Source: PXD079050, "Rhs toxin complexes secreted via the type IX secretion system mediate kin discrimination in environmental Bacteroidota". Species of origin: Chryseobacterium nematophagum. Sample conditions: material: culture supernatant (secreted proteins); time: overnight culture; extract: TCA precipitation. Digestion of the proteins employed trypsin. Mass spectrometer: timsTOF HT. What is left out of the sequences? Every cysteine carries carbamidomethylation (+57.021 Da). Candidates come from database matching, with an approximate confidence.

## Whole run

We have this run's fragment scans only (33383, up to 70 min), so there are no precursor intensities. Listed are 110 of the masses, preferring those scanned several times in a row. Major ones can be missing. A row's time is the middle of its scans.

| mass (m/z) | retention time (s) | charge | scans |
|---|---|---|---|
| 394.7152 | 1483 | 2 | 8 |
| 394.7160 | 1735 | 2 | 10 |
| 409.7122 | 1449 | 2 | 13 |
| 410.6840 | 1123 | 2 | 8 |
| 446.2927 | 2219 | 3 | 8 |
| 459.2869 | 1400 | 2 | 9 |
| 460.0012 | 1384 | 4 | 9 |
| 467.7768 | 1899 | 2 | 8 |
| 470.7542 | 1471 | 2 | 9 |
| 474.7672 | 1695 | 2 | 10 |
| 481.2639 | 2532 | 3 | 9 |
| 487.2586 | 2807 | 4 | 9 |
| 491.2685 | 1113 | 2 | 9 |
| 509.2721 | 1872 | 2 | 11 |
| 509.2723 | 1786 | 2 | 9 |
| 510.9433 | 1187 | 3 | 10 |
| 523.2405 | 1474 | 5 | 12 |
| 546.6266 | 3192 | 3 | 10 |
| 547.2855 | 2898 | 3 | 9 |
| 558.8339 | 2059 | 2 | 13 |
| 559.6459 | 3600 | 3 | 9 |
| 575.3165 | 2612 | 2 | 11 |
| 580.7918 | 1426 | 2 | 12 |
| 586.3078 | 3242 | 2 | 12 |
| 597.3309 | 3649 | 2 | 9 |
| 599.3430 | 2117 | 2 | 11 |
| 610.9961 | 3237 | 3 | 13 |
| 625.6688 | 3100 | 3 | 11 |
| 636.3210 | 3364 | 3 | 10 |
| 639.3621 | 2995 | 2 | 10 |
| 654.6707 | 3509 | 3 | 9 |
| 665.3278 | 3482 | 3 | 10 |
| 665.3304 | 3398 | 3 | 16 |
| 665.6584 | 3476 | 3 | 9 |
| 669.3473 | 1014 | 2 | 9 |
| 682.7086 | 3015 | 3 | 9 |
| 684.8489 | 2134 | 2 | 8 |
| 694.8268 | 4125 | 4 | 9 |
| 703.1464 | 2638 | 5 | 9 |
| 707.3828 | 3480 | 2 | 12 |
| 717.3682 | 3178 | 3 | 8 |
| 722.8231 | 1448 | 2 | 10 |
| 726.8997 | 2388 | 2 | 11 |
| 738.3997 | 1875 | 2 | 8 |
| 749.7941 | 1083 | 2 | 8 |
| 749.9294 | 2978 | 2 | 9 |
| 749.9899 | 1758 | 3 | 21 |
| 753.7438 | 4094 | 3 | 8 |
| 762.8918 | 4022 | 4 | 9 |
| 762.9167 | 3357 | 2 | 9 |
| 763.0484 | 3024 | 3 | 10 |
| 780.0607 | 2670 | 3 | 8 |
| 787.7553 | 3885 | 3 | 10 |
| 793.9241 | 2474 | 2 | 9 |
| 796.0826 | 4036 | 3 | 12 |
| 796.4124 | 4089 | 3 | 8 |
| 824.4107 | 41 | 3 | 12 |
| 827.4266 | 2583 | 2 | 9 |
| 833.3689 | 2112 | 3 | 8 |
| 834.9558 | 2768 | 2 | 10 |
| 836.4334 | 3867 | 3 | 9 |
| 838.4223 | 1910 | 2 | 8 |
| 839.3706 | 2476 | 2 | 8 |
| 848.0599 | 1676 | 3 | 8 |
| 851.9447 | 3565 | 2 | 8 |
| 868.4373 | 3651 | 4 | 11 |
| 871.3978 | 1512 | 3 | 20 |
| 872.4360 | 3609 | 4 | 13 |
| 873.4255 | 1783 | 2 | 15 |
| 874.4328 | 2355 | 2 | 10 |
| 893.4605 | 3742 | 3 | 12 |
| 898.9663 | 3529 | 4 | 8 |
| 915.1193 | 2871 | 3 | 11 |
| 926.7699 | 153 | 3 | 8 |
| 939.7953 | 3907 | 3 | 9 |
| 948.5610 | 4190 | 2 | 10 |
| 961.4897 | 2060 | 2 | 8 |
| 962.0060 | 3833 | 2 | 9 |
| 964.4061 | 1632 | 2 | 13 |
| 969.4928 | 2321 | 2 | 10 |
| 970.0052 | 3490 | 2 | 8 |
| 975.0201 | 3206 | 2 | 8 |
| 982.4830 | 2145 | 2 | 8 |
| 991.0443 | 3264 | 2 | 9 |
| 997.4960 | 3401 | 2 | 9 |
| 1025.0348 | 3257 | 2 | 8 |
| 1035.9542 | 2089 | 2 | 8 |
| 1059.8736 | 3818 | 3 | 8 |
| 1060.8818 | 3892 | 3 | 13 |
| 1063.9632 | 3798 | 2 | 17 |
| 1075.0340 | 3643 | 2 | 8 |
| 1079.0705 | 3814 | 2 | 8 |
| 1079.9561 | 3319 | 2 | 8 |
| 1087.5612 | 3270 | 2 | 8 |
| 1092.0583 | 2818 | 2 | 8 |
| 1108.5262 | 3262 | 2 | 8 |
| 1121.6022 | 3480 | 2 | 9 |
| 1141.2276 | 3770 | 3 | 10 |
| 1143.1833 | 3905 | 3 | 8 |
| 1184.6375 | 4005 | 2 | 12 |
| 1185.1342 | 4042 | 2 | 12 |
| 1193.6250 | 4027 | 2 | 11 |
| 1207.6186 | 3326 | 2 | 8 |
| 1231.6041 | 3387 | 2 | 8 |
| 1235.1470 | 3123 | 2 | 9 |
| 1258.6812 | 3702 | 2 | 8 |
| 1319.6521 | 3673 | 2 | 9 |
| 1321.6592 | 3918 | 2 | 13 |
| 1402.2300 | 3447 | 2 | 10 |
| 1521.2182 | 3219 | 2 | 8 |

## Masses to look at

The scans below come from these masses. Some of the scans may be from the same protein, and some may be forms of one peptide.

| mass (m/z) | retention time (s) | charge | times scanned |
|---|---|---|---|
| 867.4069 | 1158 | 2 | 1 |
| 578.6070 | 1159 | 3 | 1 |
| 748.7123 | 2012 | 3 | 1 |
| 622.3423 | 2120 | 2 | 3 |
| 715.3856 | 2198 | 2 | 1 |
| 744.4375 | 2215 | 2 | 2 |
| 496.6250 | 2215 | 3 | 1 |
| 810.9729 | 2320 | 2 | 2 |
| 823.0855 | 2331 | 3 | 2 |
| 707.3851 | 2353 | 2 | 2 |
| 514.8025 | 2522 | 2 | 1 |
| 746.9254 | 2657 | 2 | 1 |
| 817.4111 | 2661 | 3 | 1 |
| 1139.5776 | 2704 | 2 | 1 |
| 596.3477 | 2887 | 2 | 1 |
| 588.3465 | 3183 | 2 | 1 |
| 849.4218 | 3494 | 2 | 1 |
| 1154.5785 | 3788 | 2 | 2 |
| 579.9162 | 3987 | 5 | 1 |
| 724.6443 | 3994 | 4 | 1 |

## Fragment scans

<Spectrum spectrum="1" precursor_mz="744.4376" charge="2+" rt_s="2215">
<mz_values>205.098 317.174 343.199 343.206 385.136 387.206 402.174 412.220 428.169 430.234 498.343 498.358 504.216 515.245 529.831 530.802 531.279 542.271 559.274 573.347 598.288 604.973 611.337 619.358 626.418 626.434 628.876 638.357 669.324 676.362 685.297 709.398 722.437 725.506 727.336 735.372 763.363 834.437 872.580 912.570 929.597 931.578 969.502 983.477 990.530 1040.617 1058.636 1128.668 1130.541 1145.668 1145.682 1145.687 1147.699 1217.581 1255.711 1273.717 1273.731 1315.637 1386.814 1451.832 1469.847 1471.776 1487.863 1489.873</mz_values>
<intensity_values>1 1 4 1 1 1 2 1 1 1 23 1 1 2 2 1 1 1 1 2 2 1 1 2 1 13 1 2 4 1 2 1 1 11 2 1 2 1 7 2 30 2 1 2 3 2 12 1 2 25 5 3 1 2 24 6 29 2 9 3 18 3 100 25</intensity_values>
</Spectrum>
Fragment matches:
y4: 498.34
y5 +K: 626.43
y6 +V: 725.51
y7 +F: 872.58
y8 +G: 929.60
y9 +E: 1058.64
y9 2+: 529.83
y10 +S: 1145.67
y10 2+: 573.35
y11 +Q: 1273.73
y12 +L: 1386.81
b3 +TLQ: 343.20
b4 +S: 430.23
b5 +E: 559.27
b7 +GF: 763.36
b9 +VK: 990.53
y8-NH3: 912.57
y9-H2O: 1040.62
y11-H2O: 1255.71
b4-H2O: 412.22
b6-H2O: 598.29
a5: 531.28
a7: 735.37
precursor: 1487.86
int. GF: 205.10
First choice: TLQSEGFVKPILR 99%
Protein: Xylosidase (D1631_01205, A0A3M7TCC2)

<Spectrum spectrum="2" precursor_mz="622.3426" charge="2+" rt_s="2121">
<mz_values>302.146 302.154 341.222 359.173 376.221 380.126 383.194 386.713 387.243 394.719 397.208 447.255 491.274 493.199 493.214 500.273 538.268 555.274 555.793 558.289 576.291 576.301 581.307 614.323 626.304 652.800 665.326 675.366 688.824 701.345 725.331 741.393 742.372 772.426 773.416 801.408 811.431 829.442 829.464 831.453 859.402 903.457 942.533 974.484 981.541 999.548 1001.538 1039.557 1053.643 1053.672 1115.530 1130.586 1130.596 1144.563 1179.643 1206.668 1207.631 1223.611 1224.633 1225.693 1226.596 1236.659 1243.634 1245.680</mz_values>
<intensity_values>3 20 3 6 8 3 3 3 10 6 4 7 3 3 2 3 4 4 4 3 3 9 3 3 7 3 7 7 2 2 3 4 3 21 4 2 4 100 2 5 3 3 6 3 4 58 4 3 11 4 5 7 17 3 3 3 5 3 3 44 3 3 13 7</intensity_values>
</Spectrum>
Fragment matches:
y3 +TQK: 376.22
y4 +A: 447.26
y5 +E: 576.30
y6 +V: 675.37
y7 +P: 772.43
y7 2+: 386.71
y8 +G: 829.44
y9 +I: 942.53
y10 +G: 999.55
y10 2+: 500.27
y11 +M: 1130.59
b3 +IMG: 302.15
y5-H2O: 558.29
y8-H2O: 811.43
y10-H2O: 981.54
y10-H2O 2+: 491.27
int. MGIG: 359.17
int. GPVE: 383.19
int. PVEA: 397.21
First choice: IMGIGPVEATQK 99%
Protein: Beta-ketoadipyl-CoA thiolase (pcaF, A0A3M7LEH3)

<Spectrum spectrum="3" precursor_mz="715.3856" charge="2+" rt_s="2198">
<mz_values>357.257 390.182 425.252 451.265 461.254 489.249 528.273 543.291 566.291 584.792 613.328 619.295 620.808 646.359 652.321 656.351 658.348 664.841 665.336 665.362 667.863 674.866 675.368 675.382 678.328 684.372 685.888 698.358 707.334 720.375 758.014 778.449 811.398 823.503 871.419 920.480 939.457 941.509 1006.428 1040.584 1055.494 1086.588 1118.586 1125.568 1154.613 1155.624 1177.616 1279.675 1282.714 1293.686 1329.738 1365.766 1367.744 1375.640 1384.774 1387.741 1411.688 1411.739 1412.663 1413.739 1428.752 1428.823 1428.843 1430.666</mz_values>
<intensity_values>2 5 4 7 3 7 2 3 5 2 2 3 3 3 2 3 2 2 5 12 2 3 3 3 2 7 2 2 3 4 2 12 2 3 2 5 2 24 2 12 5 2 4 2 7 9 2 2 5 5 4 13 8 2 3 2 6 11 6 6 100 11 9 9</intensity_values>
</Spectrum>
Fragment matches:
y3 +YIR: 451.27
y4 +D: 566.29
y5 +V: 665.36
y6 +I: 778.45
y7 +Y: 941.51
y8 +V: 1040.58
y9 +N: 1154.61
y10 +K: 1282.71
b3 +M(ox)KN: 390.18
b4 +V: 489.25
b5 +Y: 652.32
b4-CH4SO: 425.25
a4: 461.25
y9 isotope: 1155.62
First choice: M(ox)KNVYIVDYIR 99%
Protein: Beta-ketoadipyl-CoA thiolase (pcaF, A0A3M7LEH3)

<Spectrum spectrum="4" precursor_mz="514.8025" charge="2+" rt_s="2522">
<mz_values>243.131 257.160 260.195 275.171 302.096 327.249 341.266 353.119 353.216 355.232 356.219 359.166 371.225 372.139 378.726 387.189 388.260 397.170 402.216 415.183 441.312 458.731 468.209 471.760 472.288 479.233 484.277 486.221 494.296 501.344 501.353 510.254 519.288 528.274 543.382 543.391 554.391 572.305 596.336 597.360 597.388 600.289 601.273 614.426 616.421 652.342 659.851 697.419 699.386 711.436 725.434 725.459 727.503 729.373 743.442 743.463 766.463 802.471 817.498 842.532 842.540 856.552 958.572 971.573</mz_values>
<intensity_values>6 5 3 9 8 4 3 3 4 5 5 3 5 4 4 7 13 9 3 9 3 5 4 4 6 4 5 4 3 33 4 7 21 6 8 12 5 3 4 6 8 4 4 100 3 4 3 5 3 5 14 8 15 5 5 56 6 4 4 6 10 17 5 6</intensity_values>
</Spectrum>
Fragment matches:
y2 +IK: 260.20
y5 +AIV: 543.39
y6 +A: 614.43
y7 +L: 727.50
y8 +D: 842.53
b3 +ADD: 302.10
b4 +L: 415.18
b5 +A: 486.22
y6-NH3: 597.39
b4-H2O: 397.17
b5-H2O: 468.21
b7-H2O: 652.34
a4: 387.19
int. AAIV: 355.23
First choice: ADDLAAIVIK 99%
Protein: Beta-ketoadipyl-CoA thiolase (pcaF, A0A3M7LEH3)

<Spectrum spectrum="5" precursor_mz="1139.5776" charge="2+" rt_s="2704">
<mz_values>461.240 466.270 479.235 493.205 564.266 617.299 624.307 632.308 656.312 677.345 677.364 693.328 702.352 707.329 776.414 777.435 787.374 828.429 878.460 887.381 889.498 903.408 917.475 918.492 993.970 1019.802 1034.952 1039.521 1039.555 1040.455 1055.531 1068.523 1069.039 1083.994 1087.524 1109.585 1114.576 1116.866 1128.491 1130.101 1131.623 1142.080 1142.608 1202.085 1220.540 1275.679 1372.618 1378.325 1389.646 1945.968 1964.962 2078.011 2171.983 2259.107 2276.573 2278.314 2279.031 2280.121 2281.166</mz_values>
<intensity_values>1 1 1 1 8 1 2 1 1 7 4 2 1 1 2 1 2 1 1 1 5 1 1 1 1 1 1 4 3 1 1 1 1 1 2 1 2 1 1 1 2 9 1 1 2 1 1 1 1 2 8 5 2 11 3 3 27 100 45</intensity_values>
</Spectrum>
Fragment matches:
y5: 564.27
y6 +L: 677.35
y7 +V: 776.41
y8 +L: 889.50
y12: 1275.68
y21: 2078.01
y21 2+: 1039.52
b15: 1389.65
b15-NH3: 1372.62
First choice: TVIGSNGASDTTN(deam)GILVLSDTNK 45% / TVIGSN(deam)GASDTTNGILVLSDTNK 35% / another sequence or form 20%
Too few site-determining ions to place the modification firmly.
Protein: Uncharacterized protein (D1632_15935, A0A3M7L8H2), if the peptide is right

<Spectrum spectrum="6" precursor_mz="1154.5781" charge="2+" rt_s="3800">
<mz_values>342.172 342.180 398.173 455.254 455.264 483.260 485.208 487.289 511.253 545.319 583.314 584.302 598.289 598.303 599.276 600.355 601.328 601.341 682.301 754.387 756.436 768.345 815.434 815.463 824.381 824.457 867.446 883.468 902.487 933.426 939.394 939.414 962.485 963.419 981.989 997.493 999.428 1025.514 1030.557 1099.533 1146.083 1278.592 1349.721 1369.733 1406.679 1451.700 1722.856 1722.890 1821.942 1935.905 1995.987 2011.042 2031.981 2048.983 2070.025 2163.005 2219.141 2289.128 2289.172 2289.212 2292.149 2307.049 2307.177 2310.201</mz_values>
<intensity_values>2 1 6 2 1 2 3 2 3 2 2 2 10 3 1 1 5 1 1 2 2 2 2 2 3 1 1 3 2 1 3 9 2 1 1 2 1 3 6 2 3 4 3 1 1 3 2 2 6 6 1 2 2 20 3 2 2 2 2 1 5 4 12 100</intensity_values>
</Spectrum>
Fragment matches:
y4: 487.29
y5 +N: 601.33
y7 +TI: 815.46
y8 +S: 902.49
y9 +Q: 1030.56
y12 +PEI: 1369.73
b3 +YYA: 398.17
b4 +I: 511.25
b5 +S: 598.29
b7 +PE: 824.38
b8 +D: 939.41
b11 +PEI: 1278.59
b17: 1935.91
b18 +L: 2048.98
y5-NH3: 584.30
b18-NH3: 2031.98
a4: 483.26
int. INN: 342.18
int. INNL: 455.26
First choice: YYAISPEDPEIQSTINNLLQ 99%
Protein: TlpA family protein disulfide reductase (D1632_17090, A0A3M7L985)

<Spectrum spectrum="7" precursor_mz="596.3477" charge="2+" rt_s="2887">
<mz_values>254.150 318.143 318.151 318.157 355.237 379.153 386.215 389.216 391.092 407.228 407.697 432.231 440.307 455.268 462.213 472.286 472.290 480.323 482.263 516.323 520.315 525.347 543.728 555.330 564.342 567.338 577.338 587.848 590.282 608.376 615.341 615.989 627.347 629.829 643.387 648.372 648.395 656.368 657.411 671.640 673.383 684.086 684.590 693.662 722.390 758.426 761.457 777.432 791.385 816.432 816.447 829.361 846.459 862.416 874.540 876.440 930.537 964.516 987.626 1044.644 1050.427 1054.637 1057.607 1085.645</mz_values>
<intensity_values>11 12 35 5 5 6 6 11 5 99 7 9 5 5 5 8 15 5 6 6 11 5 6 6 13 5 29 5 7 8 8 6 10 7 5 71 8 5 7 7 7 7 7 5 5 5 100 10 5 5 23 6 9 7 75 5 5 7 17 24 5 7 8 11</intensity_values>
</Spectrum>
Fragment matches:
y3 +PYK: 407.23
y4 +L: 520.32
y5 +G: 577.34
y6 +A: 648.37
y7 +L: 761.46
y8 +L: 874.54
y9 +L: 987.63
y10 +G: 1044.64
b3 +M(ox)GL: 318.15
y3-H2O: 389.22
b3-CH4SO: 254.15
b7-CH4SO: 608.38
precursor-CH4SO 2+: 564.34
int. LLAG: 355.24
First choice: M(ox)GLLLAGLPYK 99%
Protein: Beta-ketoadipyl-CoA thiolase (pcaF, A0A3M7LEH3)

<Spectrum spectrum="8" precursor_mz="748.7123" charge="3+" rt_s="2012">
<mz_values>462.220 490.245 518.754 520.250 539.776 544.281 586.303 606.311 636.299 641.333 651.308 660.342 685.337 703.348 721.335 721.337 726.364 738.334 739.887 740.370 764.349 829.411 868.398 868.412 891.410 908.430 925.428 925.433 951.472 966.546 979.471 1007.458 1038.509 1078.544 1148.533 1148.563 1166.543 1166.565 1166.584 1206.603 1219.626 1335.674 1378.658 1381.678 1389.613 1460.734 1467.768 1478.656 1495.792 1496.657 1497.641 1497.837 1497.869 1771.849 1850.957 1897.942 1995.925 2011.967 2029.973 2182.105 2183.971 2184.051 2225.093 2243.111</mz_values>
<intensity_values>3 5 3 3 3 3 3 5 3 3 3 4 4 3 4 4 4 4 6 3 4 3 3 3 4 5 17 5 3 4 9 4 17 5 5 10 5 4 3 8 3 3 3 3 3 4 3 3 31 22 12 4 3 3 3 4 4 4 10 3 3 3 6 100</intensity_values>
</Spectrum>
Fragment matches:
y5: 606.31
y6 +D: 721.34
y7 +F: 868.40
y8 +G: 925.43
y9 +L: 1038.51
y10 +Q: 1166.57
y15 2+: 829.41
y18 +EKD: 2029.97
b8: 908.43
b9 +A: 979.47
b9 2+: 490.25
b10 +V: 1078.54
b10 2+: 539.78
b11 +Q: 1206.60
b12 2+ +L: 660.34
y10-H2O: 1148.56
y18-H2O: 2011.97
b8-NH3: 891.41
b16-H2O 2+: 868.41
First choice: TLEKDGYTAVQLGFDDKSEK 99%
Protein: Large ribosomal subunit protein uL3 (rplC, A0A3M7LG11)

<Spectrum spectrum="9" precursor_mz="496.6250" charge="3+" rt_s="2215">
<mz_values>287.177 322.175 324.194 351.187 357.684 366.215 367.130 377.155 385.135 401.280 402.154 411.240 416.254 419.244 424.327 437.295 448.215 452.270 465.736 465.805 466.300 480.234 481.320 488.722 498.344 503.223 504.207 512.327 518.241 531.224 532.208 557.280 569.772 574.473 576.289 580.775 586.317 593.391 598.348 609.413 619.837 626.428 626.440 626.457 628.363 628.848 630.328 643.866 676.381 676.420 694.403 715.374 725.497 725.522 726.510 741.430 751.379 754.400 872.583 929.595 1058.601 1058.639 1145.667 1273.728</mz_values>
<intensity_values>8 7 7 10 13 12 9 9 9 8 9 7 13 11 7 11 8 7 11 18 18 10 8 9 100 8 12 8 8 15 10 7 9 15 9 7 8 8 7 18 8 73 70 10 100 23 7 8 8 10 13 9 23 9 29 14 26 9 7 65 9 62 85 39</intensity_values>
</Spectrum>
The same neutral mass as scan 1, at another charge and at about the same time. The peaks in common include scan 1's y4, y5, y6, y7, y8, y9, y10 and y11.
Fragment matches:
y3 +ILR: 401.28
y4 +P: 498.34
y5 +K: 626.44
y6 +V: 725.50
y7 +F: 872.58
y8 +G: 929.60
y9 +E: 1058.64
y10 +S: 1145.67
y11 +Q: 1273.73
y4-NH3: 481.32
y5-NH3: 609.41
y11-H2O 2+: 628.36
y11-NH3 2+: 628.85
First choice: TLQSEGFVKPILR 99%
Protein: Xylosidase (D1631_01205, A0A3M7TCC2)

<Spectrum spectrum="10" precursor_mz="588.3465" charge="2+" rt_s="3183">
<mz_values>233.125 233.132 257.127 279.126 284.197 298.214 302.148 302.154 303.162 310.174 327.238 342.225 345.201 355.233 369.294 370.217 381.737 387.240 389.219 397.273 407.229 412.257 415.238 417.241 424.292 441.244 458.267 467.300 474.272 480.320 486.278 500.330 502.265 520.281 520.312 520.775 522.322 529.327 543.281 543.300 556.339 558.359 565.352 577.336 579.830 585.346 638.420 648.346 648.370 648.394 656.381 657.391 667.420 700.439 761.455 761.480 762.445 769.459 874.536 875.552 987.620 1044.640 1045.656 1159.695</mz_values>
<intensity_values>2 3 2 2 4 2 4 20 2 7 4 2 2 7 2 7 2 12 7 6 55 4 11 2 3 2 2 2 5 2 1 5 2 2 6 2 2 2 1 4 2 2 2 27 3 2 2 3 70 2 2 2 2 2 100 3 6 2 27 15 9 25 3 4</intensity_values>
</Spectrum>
Relative to scan 7, this peptide measures about 16.00 Da lighter. Recurring here: that scan's y3, y4, y5, y6, y7, y8, y9 and y10. Shifted by that mass: that scan's b3 to 302.15.
Fragment matches:
y2 +YK: 310.17
y3 +P: 407.23
y4 +L: 520.31
y5 +G: 577.34
y6 +A: 648.37
y7 +L: 761.46
y8 +L: 874.54
y9 +L: 987.62
y10 +G: 1044.64
b3 +MGL: 302.15
b4 +L: 415.24
b7 +LAG: 656.38
b8 +L: 769.46
y3-H2O: 389.22
a4: 387.24
precursor-NH3 2+: 579.83
int. GLL: 284.20
int. LLA: 298.21
int. LLAG: 355.23
First choice: MGLLLAGLPYK 99%
Protein: Beta-ketoadipyl-CoA thiolase (pcaF, A0A3M7LEH3)

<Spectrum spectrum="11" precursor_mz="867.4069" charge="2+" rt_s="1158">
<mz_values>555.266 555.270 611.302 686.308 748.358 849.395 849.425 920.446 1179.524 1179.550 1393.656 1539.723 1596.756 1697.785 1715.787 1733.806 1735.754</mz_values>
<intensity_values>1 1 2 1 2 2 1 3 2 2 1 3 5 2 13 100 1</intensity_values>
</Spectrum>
Fragment matches:
y5: 611.30
y6 +H: 748.36
y7 +T: 849.40
y8 +A: 920.45
y10 +MQ: 1179.55
y14: 1539.72
y15 +G: 1596.76
b6: 555.27
b7 +M: 686.31
precursor: 1733.81
First choice: HGFGGVMQATHGQHNR 99%
Protein: Large ribosomal subunit protein uL3 (rplC, A0A3M7LG11)

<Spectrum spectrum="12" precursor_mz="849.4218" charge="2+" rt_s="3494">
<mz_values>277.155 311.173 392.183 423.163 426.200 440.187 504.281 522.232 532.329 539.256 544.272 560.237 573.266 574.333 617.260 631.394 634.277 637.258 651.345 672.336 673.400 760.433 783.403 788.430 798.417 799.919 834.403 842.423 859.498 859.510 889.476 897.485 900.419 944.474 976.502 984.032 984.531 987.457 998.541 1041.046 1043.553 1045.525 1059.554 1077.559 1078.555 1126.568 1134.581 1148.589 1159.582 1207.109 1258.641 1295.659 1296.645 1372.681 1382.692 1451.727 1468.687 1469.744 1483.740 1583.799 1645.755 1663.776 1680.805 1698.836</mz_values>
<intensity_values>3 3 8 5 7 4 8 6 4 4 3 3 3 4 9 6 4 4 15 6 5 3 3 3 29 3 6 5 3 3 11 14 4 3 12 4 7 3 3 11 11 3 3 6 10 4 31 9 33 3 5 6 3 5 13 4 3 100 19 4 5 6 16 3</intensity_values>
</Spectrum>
Fragment matches:
y4: 504.28
y5 +F: 651.35
y6 +F: 798.42
y7 +V: 897.49
y9 +DF: 1159.58
y10 +V: 1258.64
y11 +N: 1372.68
y12 +P: 1469.74
y13 +N: 1583.80
b4: 440.19
b5 +V: 539.26
b8 +DFV: 900.42
y12-H2O: 1451.73
y13-H2O 2+: 783.40
b4-NH3: 423.16
b5-NH3: 522.23
b6-NH3: 637.26
int. PNV: 311.17
int. PNVD: 426.20
int. PNVDF: 573.27
int. PNVDFV: 672.34
First choice: NNPNVDFVFFSLER 99%
Protein: TlpA family protein disulfide reductase (D1632_17090, A0A3M7L985)
Probable second peptide in the scan: IYDANGLSLLTSFATSTDVAEAKR (3+, m/z 848.44): b2 277.16, b3 392.18, y5 574.33, y6 673.40, y7 788.43, b8 834.40, y8 889.48, y9 976.50, y10 1077.56, y11 1148.59, y12 1295.66, y13 1382.69, y14 1483.74

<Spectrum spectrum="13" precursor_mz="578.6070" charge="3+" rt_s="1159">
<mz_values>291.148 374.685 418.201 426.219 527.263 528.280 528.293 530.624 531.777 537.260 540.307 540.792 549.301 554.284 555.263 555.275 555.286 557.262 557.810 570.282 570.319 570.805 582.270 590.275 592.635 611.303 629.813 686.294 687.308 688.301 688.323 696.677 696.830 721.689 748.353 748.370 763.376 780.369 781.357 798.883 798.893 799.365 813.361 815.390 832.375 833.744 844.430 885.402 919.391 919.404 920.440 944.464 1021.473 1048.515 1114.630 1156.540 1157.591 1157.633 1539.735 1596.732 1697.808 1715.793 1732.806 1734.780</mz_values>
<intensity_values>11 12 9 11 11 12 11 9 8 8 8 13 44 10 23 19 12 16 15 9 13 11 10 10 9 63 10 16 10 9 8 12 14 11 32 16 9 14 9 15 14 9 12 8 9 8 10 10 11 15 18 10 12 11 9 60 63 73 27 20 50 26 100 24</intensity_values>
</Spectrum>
The same neutral mass as scan 11, at another charge and at about the same time. Recurring here: scan 11's b6, y5, y6, y8, y14 and y15.
Fragment matches:
y3 +HNR: 426.22
y4 +Q: 554.28
y5 +G: 611.30
y6 +H: 748.35
y6 2+: 374.69
y8 +AT: 920.44
y9 +Q: 1048.52
y10 2+ +M: 590.28
y13 2+ +GGV: 696.83
y14 +F: 1539.74
y15 +G: 1596.73
y15 2+: 798.88
b6: 555.26
b9 +MQA: 885.40
y7-NH3: 832.38
y13-NH3 2+: 688.32
b6-H2O: 537.26
First choice: HGFGGVMQATHGQHNR 99%
Protein: Large ribosomal subunit protein uL3 (rplC, A0A3M7LG11)

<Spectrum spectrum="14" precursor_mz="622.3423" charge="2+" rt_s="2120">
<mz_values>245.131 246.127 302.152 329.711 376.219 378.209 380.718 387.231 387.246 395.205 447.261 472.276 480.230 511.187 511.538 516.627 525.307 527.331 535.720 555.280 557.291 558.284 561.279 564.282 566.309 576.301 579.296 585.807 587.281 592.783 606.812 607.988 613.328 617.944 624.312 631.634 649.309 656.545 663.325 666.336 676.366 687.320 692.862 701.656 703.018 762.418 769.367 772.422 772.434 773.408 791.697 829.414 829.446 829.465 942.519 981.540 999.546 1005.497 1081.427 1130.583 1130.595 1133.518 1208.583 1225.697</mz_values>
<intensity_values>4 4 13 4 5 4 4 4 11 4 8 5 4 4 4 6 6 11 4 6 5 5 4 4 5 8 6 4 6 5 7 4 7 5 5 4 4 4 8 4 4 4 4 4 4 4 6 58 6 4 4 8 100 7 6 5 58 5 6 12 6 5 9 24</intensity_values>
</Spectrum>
Same precursor as scan 2 and at about the same time. The peaks in common include scan 2's y3, y4, y5, y7, y8, y9, y10 and y11.
Fragment matches:
y3 +TQK: 376.22
y4 +A: 447.26
y5 +E: 576.30
y7 +PV: 772.42
y8 +G: 829.45
y9 +I: 942.52
y10 +G: 999.55
y11 +M: 1130.58
b2 +IM: 245.13
b3 +G: 302.15
y5-H2O: 558.28
y10-H2O: 981.54
y11-NH3 2+: 557.29
precursor-H2O 2+: 613.33
First choice: IMGIGPVEATQK 99%
Protein: Beta-ketoadipyl-CoA thiolase (pcaF, A0A3M7LEH3)

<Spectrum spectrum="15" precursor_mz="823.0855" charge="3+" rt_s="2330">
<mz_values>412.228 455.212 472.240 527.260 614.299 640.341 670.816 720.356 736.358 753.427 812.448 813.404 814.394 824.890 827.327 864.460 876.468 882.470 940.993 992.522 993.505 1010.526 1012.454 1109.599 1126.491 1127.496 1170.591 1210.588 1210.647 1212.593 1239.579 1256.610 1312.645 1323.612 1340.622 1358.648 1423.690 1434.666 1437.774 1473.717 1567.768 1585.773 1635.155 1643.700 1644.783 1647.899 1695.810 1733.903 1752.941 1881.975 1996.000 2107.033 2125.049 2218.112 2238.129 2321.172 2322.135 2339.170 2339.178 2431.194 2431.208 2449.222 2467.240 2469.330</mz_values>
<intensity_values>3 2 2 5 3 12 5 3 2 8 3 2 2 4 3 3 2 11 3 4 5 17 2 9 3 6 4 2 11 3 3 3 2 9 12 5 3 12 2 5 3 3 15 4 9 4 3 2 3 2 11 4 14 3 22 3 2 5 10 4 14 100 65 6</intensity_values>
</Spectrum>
Fragment matches:
y3 +QHK: 412.23
y4 +D: 527.26
y5 +L: 640.34
y6 +I: 753.43
y7 +E: 882.47
y8 +Q: 1010.53
y9 +V: 1109.60
y10 +T: 1210.65
y12 +NI: 1437.77
y15 2+ +EGK: 876.47
y16 2+ +E: 940.99
y17 +D: 1996.00
y18 +E: 2125.05
y19 +L: 2238.13
y20 +T: 2339.17
b4: 472.24
b12: 1358.65
b14 +VQ: 1585.77
y7-H2O: 864.46
y8-H2O: 992.52
y8-NH3: 993.51
y18-H2O: 2107.03
y20-NH3: 2322.14
b4-NH3: 455.21
b9-H2O: 1012.45
b10-H2O: 1126.49
b10-NH3: 1127.50
b11-H2O: 1239.58
b12-H2O: 1340.62
b12-H2O 2+: 670.82
b13-H2O 2+: 720.36
b14-H2O: 1567.77
precursor: 2467.24
First choice: QTLEDEEGKNITVQEILDQHK 99%
Protein: TlpA family protein disulfide reductase (D1632_17090, A0A3M7L985)

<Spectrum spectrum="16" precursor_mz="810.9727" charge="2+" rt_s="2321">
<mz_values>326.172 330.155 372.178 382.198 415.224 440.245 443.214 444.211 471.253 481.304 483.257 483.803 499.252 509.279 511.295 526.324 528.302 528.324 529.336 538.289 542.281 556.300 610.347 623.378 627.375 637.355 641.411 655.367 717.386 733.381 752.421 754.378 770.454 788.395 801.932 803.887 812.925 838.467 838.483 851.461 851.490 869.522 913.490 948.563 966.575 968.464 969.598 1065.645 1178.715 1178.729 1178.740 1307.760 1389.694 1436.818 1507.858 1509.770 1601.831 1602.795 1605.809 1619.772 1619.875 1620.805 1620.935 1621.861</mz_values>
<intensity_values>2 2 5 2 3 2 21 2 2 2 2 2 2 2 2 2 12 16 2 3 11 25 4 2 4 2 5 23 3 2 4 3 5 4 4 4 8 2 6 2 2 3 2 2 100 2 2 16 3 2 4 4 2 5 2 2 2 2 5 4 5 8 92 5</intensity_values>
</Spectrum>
Fragment matches:
y4: 528.32
y5 +I: 641.41
y6 +E: 770.45
y7 +V: 869.52
y8 +P: 966.58
y9 +V: 1065.65
y10 +I: 1178.73
y11 +E: 1307.76
y12 +E: 1436.82
y13 +A: 1507.86
b4: 443.21
b5 +I: 556.30
b6 +V: 655.37
b7 +P: 752.42
b8 +V: 851.49
y4-NH3: 511.30
y8-H2O: 948.56
b5-H2O: 538.29
b6-H2O: 637.36
a5: 528.30
a6: 627.38
precursor: 1620.94
int. PVE: 326.17
int. EEI: 372.18
First choice: LAEEIVPVEIPQRK 99%
Protein: Beta-ketoadipyl-CoA thiolase (pcaF, A0A3M7LEH3)

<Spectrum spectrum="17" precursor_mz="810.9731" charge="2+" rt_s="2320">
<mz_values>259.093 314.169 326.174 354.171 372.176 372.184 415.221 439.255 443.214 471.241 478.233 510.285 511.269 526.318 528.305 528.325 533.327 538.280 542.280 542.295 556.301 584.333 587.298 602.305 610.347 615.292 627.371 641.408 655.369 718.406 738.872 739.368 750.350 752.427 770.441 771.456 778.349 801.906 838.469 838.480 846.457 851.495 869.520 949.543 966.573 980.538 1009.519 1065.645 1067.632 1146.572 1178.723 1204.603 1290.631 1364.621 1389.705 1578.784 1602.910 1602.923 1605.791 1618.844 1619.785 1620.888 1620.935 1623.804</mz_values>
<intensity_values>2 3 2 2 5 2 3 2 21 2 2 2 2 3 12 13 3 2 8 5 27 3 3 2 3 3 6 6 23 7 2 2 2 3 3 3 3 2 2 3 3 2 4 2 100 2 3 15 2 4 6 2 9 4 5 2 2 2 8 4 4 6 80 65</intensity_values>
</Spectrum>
Same precursor as scan 16 and at about the same time. Recurring here: scan 16's b8, y4, y5, y6, y7, y8, y9 and y10.
Fragment matches:
y4: 528.33
y5 +I: 641.41
y6 +E: 770.44
y7 +V: 869.52
y8 +P: 966.57
y9 +V: 1065.65
y9 2+: 533.33
y10 +I: 1178.72
b3 +LAE: 314.17
b4 +E: 443.21
b5 +I: 556.30
b6 +V: 655.37
b7 +P: 752.43
b8 +V: 851.50
b9 +E: 980.54
y8-NH3: 949.54
b5-H2O: 538.28
a4: 415.22
a5: 528.31
a6: 627.37
precursor: 1620.94
int. EE: 259.09
int. PVE: 326.17
int. EEI: 372.18
int. EIVP: 439.26
First choice: LAEEIVPVEIPQRK 99%
Protein: Beta-ketoadipyl-CoA thiolase (pcaF, A0A3M7LEH3)

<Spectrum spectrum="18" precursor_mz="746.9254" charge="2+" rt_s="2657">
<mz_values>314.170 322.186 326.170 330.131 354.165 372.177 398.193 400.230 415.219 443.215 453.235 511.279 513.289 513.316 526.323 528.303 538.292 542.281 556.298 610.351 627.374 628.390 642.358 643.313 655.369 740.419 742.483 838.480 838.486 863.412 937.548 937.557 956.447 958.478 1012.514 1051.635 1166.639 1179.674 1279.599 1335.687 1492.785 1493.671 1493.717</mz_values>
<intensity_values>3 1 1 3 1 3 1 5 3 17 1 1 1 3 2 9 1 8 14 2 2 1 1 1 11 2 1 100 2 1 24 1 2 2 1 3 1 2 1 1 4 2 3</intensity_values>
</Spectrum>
Compared with scan 16, the neutral mass is about 128.09 Da lighter. The peaks in common include that scan's b4, b5 and b6. Moved by the same mass: scan 16's y4 to 400.23 (y3 here), y5 to 513.32 (y4 here), y6 to 642.36 (y5 here), y8 to 838.48 (y7 here), y9 to 937.55 (y8 here).
Fragment matches:
y3 +PQR: 400.23
y4 +I: 513.32
y5 +E: 642.36
y7 +PV: 838.48
y8 +V: 937.55
y10 +EI: 1179.67
b3 +LAE: 314.17
b4 +E: 443.22
b5 +I: 556.30
b6 +V: 655.37
b5-H2O: 538.29
a4: 415.22
a5: 528.30
a6: 627.37
int. PVE: 326.17
int. AEE: 330.13
int. EEI-H2O: 354.17
int. EEI: 372.18
First choice: LAEEIVPVEIPQR 99%
Protein: Beta-ketoadipyl-CoA thiolase (pcaF, A0A3M7LEH3)

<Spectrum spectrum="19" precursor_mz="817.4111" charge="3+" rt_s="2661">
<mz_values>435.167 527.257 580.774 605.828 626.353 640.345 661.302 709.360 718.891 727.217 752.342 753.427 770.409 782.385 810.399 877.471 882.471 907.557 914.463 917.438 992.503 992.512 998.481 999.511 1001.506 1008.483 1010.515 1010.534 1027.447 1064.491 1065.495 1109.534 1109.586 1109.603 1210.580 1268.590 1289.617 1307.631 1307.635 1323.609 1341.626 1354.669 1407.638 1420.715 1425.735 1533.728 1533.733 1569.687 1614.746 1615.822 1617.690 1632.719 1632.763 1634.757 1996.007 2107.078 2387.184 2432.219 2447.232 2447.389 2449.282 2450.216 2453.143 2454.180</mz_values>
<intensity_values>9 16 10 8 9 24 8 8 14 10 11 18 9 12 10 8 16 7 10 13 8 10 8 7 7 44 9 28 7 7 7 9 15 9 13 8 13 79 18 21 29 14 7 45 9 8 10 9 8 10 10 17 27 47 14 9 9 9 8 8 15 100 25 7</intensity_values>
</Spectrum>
Compared with scan 15, this peptide measures about 17.02 Da lighter. The peaks in common include that scan's y4, y5, y6, y7, y8, y9 and y17. Shifted by that mass: scan 15's b12 to 1341.63.
Fragment matches:
y4: 527.26
y5 +L: 640.35
y6 +I: 753.43
y7 +E: 882.47
y8 +Q: 1010.53
y9 +V: 1109.60
y10 2+ +T: 605.83
y17: 1996.01
b12: 1341.63
y8-H2O: 992.51
b12-H2O: 1323.61
precursor: 2450.22
First choice: (pyro)-QTLEDEEGKNITVQEILDQHK 90%
Protein: TlpA family protein disulfide reductase (D1632_17090, A0A3M7L985)
Probable second peptide in the scan: VNLPTTPEIFQSCK (2+, m/z 817.41): b6 626.35, y6 782.39, y8 1008.48, y9 1109.53, y10 1210.58, y11 1307.64, y12 1420.72

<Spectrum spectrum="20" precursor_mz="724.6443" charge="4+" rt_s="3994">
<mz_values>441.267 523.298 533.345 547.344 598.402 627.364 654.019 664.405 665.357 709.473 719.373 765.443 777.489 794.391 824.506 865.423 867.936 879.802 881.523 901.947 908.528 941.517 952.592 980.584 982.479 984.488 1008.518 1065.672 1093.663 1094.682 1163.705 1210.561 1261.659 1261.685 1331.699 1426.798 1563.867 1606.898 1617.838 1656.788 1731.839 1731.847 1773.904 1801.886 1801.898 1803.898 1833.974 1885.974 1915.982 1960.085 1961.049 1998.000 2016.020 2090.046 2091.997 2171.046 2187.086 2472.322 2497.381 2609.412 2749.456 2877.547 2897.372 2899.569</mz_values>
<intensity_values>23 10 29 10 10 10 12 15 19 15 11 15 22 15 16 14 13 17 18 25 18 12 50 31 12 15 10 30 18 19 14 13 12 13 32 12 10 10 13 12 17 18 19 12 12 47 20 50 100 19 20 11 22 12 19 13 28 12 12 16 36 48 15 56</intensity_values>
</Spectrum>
Fragment matches:
y5: 664.41
y6 +I: 777.49
y7 +M: 908.53
y8 2+ +H: 523.30
y10 +SE: 1261.66
y14: 1731.85
y15 2+ +A: 901.95
y16 +I: 1915.98
y19 +DGV: 2187.09
b6: 709.47
b7 +D: 824.51
b8 +G: 881.52
b8 2+: 441.27
b9 +V: 980.58
b10 +I: 1093.66
b10 2+: 547.34
b13 +ADF: 1426.80
b14 +H: 1563.87
b24: 2749.46
y17-NH3: 1998.00
b17-NH3: 1833.97
a9: 952.59
First choice: TIRPLKDGVIADFHASEHMIKEFIK 99%
Protein: Cell shape-determining protein MreB (mreB, A0A3M7TD22)
Probable second peptide in the scan: GTEIILHIAEDSTEFLEEK (3+, m/z 725.37): y6 794.39, y8 982.48, y15 1773.90, y17 2016.02

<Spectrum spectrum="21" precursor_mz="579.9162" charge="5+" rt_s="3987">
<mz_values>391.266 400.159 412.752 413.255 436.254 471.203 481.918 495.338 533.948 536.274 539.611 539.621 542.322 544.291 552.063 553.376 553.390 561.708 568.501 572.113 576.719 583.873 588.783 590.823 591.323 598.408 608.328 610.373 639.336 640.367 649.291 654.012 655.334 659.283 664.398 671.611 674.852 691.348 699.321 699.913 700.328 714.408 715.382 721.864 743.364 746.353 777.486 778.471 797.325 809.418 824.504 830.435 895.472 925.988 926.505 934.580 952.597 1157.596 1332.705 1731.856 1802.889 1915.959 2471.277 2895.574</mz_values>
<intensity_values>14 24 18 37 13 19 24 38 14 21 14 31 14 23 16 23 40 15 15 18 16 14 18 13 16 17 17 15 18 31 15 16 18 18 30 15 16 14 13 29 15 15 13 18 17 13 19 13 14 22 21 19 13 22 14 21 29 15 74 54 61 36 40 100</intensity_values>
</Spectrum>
Same neutral mass as scan 20, at another charge and at about the same time. Shared peaks include that scan's b7, y5, y6, y14 and y16.
Fragment matches:
y5: 664.40
y6 +I: 777.49
y11: 1332.71
y13 3+ +FH: 539.61
y14 +D: 1731.86
y15 +A: 1802.89
y16 +I: 1915.96
y16 3+: 639.34
y18 3+ +GV: 691.35
b7: 824.50
b7 2+: 412.75
b12 2+: 640.37
b17 2+: 925.99
b22 3+: 830.44
y9-NH3: 1157.60
b22-H2O: 2471.28
int. DFH: 400.16
int. RPLK: 495.34
First choice: TIRPLKDGVIADFHASEHMIKEFIK 90%
Protein: Cell shape-determining protein MreB (mreB, A0A3M7TD22)

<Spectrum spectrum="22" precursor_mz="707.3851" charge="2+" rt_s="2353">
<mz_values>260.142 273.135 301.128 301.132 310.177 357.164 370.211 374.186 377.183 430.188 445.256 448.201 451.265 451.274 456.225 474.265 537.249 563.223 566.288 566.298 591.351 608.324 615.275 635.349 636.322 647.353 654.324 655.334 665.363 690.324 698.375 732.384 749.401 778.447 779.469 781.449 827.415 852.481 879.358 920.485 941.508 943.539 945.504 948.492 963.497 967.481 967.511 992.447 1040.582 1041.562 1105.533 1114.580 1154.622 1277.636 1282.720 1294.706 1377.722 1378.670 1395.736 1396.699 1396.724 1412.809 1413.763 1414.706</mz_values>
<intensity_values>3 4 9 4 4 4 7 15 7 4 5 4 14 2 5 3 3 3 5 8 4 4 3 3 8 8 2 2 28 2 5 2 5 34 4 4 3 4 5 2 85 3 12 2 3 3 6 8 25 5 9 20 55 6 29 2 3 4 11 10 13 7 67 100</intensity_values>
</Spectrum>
Against scan 3, this peptide measures about 16.00 Da lighter. Recurring here: scan 3's y3, y4, y5, y6, y7, y8, y9 and y10. Shifted by that mass: scan 3's b3 to 374.19, b5 to 636.32.
Fragment matches:
y3 +YIR: 451.27
y4 +D: 566.30
y5 +V: 665.36
y6 +I: 778.45
y7 +Y: 941.51
y8 +V: 1040.58
y9 +N: 1154.62
y10 +K: 1282.72
b2 +MK: 260.14
b3 +N: 374.19
b5 +VY: 636.32
b6 +I: 749.40
b8 +VD: 963.50
y5-H2O: 647.35
b3-NH3: 357.16
b4-NH3: 456.23
b6-NH3: 732.38
a5: 608.32
precursor-H2O 2+: 698.38
precursor: 1413.76
int. NVY: 377.18
First choice: MKNVYIVDYIR 99%
Protein: Beta-ketoadipyl-CoA thiolase (pcaF, A0A3M7LEH3)
Probable second peptide in the scan: HYFDASTGLLYK (2+, m/z 707.86): b2 301.13, y2 310.18, b3 448.20, b4 563.22, y7 781.45, y8 852.48, y9 967.51, b9 992.45, b10 1105.53, y10 1114.58, y11 1277.64

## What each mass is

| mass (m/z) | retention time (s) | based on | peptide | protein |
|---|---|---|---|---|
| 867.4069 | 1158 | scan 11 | HGFGGVMQATHGQHNR | rplC |
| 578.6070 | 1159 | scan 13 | HGFGGVMQATHGQHNR | rplC |
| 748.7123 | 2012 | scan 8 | TLEKDGYTAVQLGFDDKSEK | rplC |
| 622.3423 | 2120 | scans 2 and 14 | IMGIGPVEATQK | pcaF |
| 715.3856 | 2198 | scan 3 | M(ox)KNVYIVDYIR | pcaF |
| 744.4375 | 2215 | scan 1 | TLQSEGFVKPILR | Xylosidase (A0A3M7TCC2) |
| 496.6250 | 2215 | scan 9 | TLQSEGFVKPILR | Xylosidase (A0A3M7TCC2) |
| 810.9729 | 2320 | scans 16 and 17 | LAEEIVPVEIPQRK | pcaF |
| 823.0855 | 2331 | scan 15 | QTLEDEEGKNITVQEILDQHK | TlpA family protein disulfide reductase (A0A3M7L985) |
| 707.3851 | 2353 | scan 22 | MKNVYIVDYIR | pcaF |
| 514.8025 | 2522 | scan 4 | ADDLAAIVIK | pcaF |
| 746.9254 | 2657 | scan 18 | LAEEIVPVEIPQR | pcaF |
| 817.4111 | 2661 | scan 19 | (pyro)-QTLEDEEGKNITVQEILDQHK | TlpA family protein disulfide reductase (A0A3M7L985) |
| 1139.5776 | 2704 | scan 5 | TVIGSNGASDTTN(deam)GILVLSDTNK (only a guess) | Uncharacterized protein (A0A3M7L8H2), if the peptide is right |
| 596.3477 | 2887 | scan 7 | M(ox)GLLLAGLPYK | pcaF |
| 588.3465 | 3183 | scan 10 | MGLLLAGLPYK | pcaF |
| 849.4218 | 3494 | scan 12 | NNPNVDFVFFSLER | TlpA family protein disulfide reductase (A0A3M7L985) |
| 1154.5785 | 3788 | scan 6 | YYAISPEDPEIQSTINNLLQ | TlpA family protein disulfide reductase (A0A3M7L985) |
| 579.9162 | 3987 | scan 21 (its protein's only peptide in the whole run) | TIRPLKDGVIADFHASEHMIKEFIK | mreB (rests on one peptide) |
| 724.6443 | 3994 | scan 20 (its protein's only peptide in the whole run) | TIRPLKDGVIADFHASEHMIKEFIK | mreB (rests on one peptide) |

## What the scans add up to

- Scans 2, 3, 4, 7, 10, 14, 16, 17, 18 and 22: 6 peptides of Beta-ketoadipyl-CoA thiolase (pcaF, A0A3M7LEH3). These scans cover residues 1-11, 26-35, 70-80, 201-214 and 294-305 of its 401 residues.
- Scans 6, 12, 15 and 19: 3 peptides of TlpA family protein disulfide reductase (D1632_17090, A0A3M7L985). These scans cover residues 36-56, 85-98 and 152-171 of its 171 residues.
- Scans 8, 11 and 13: 2 peptides of Large ribosomal subunit protein uL3 (rplC, A0A3M7LG11). These scans cover residues 39-58 and 124-139 of its 207 residues.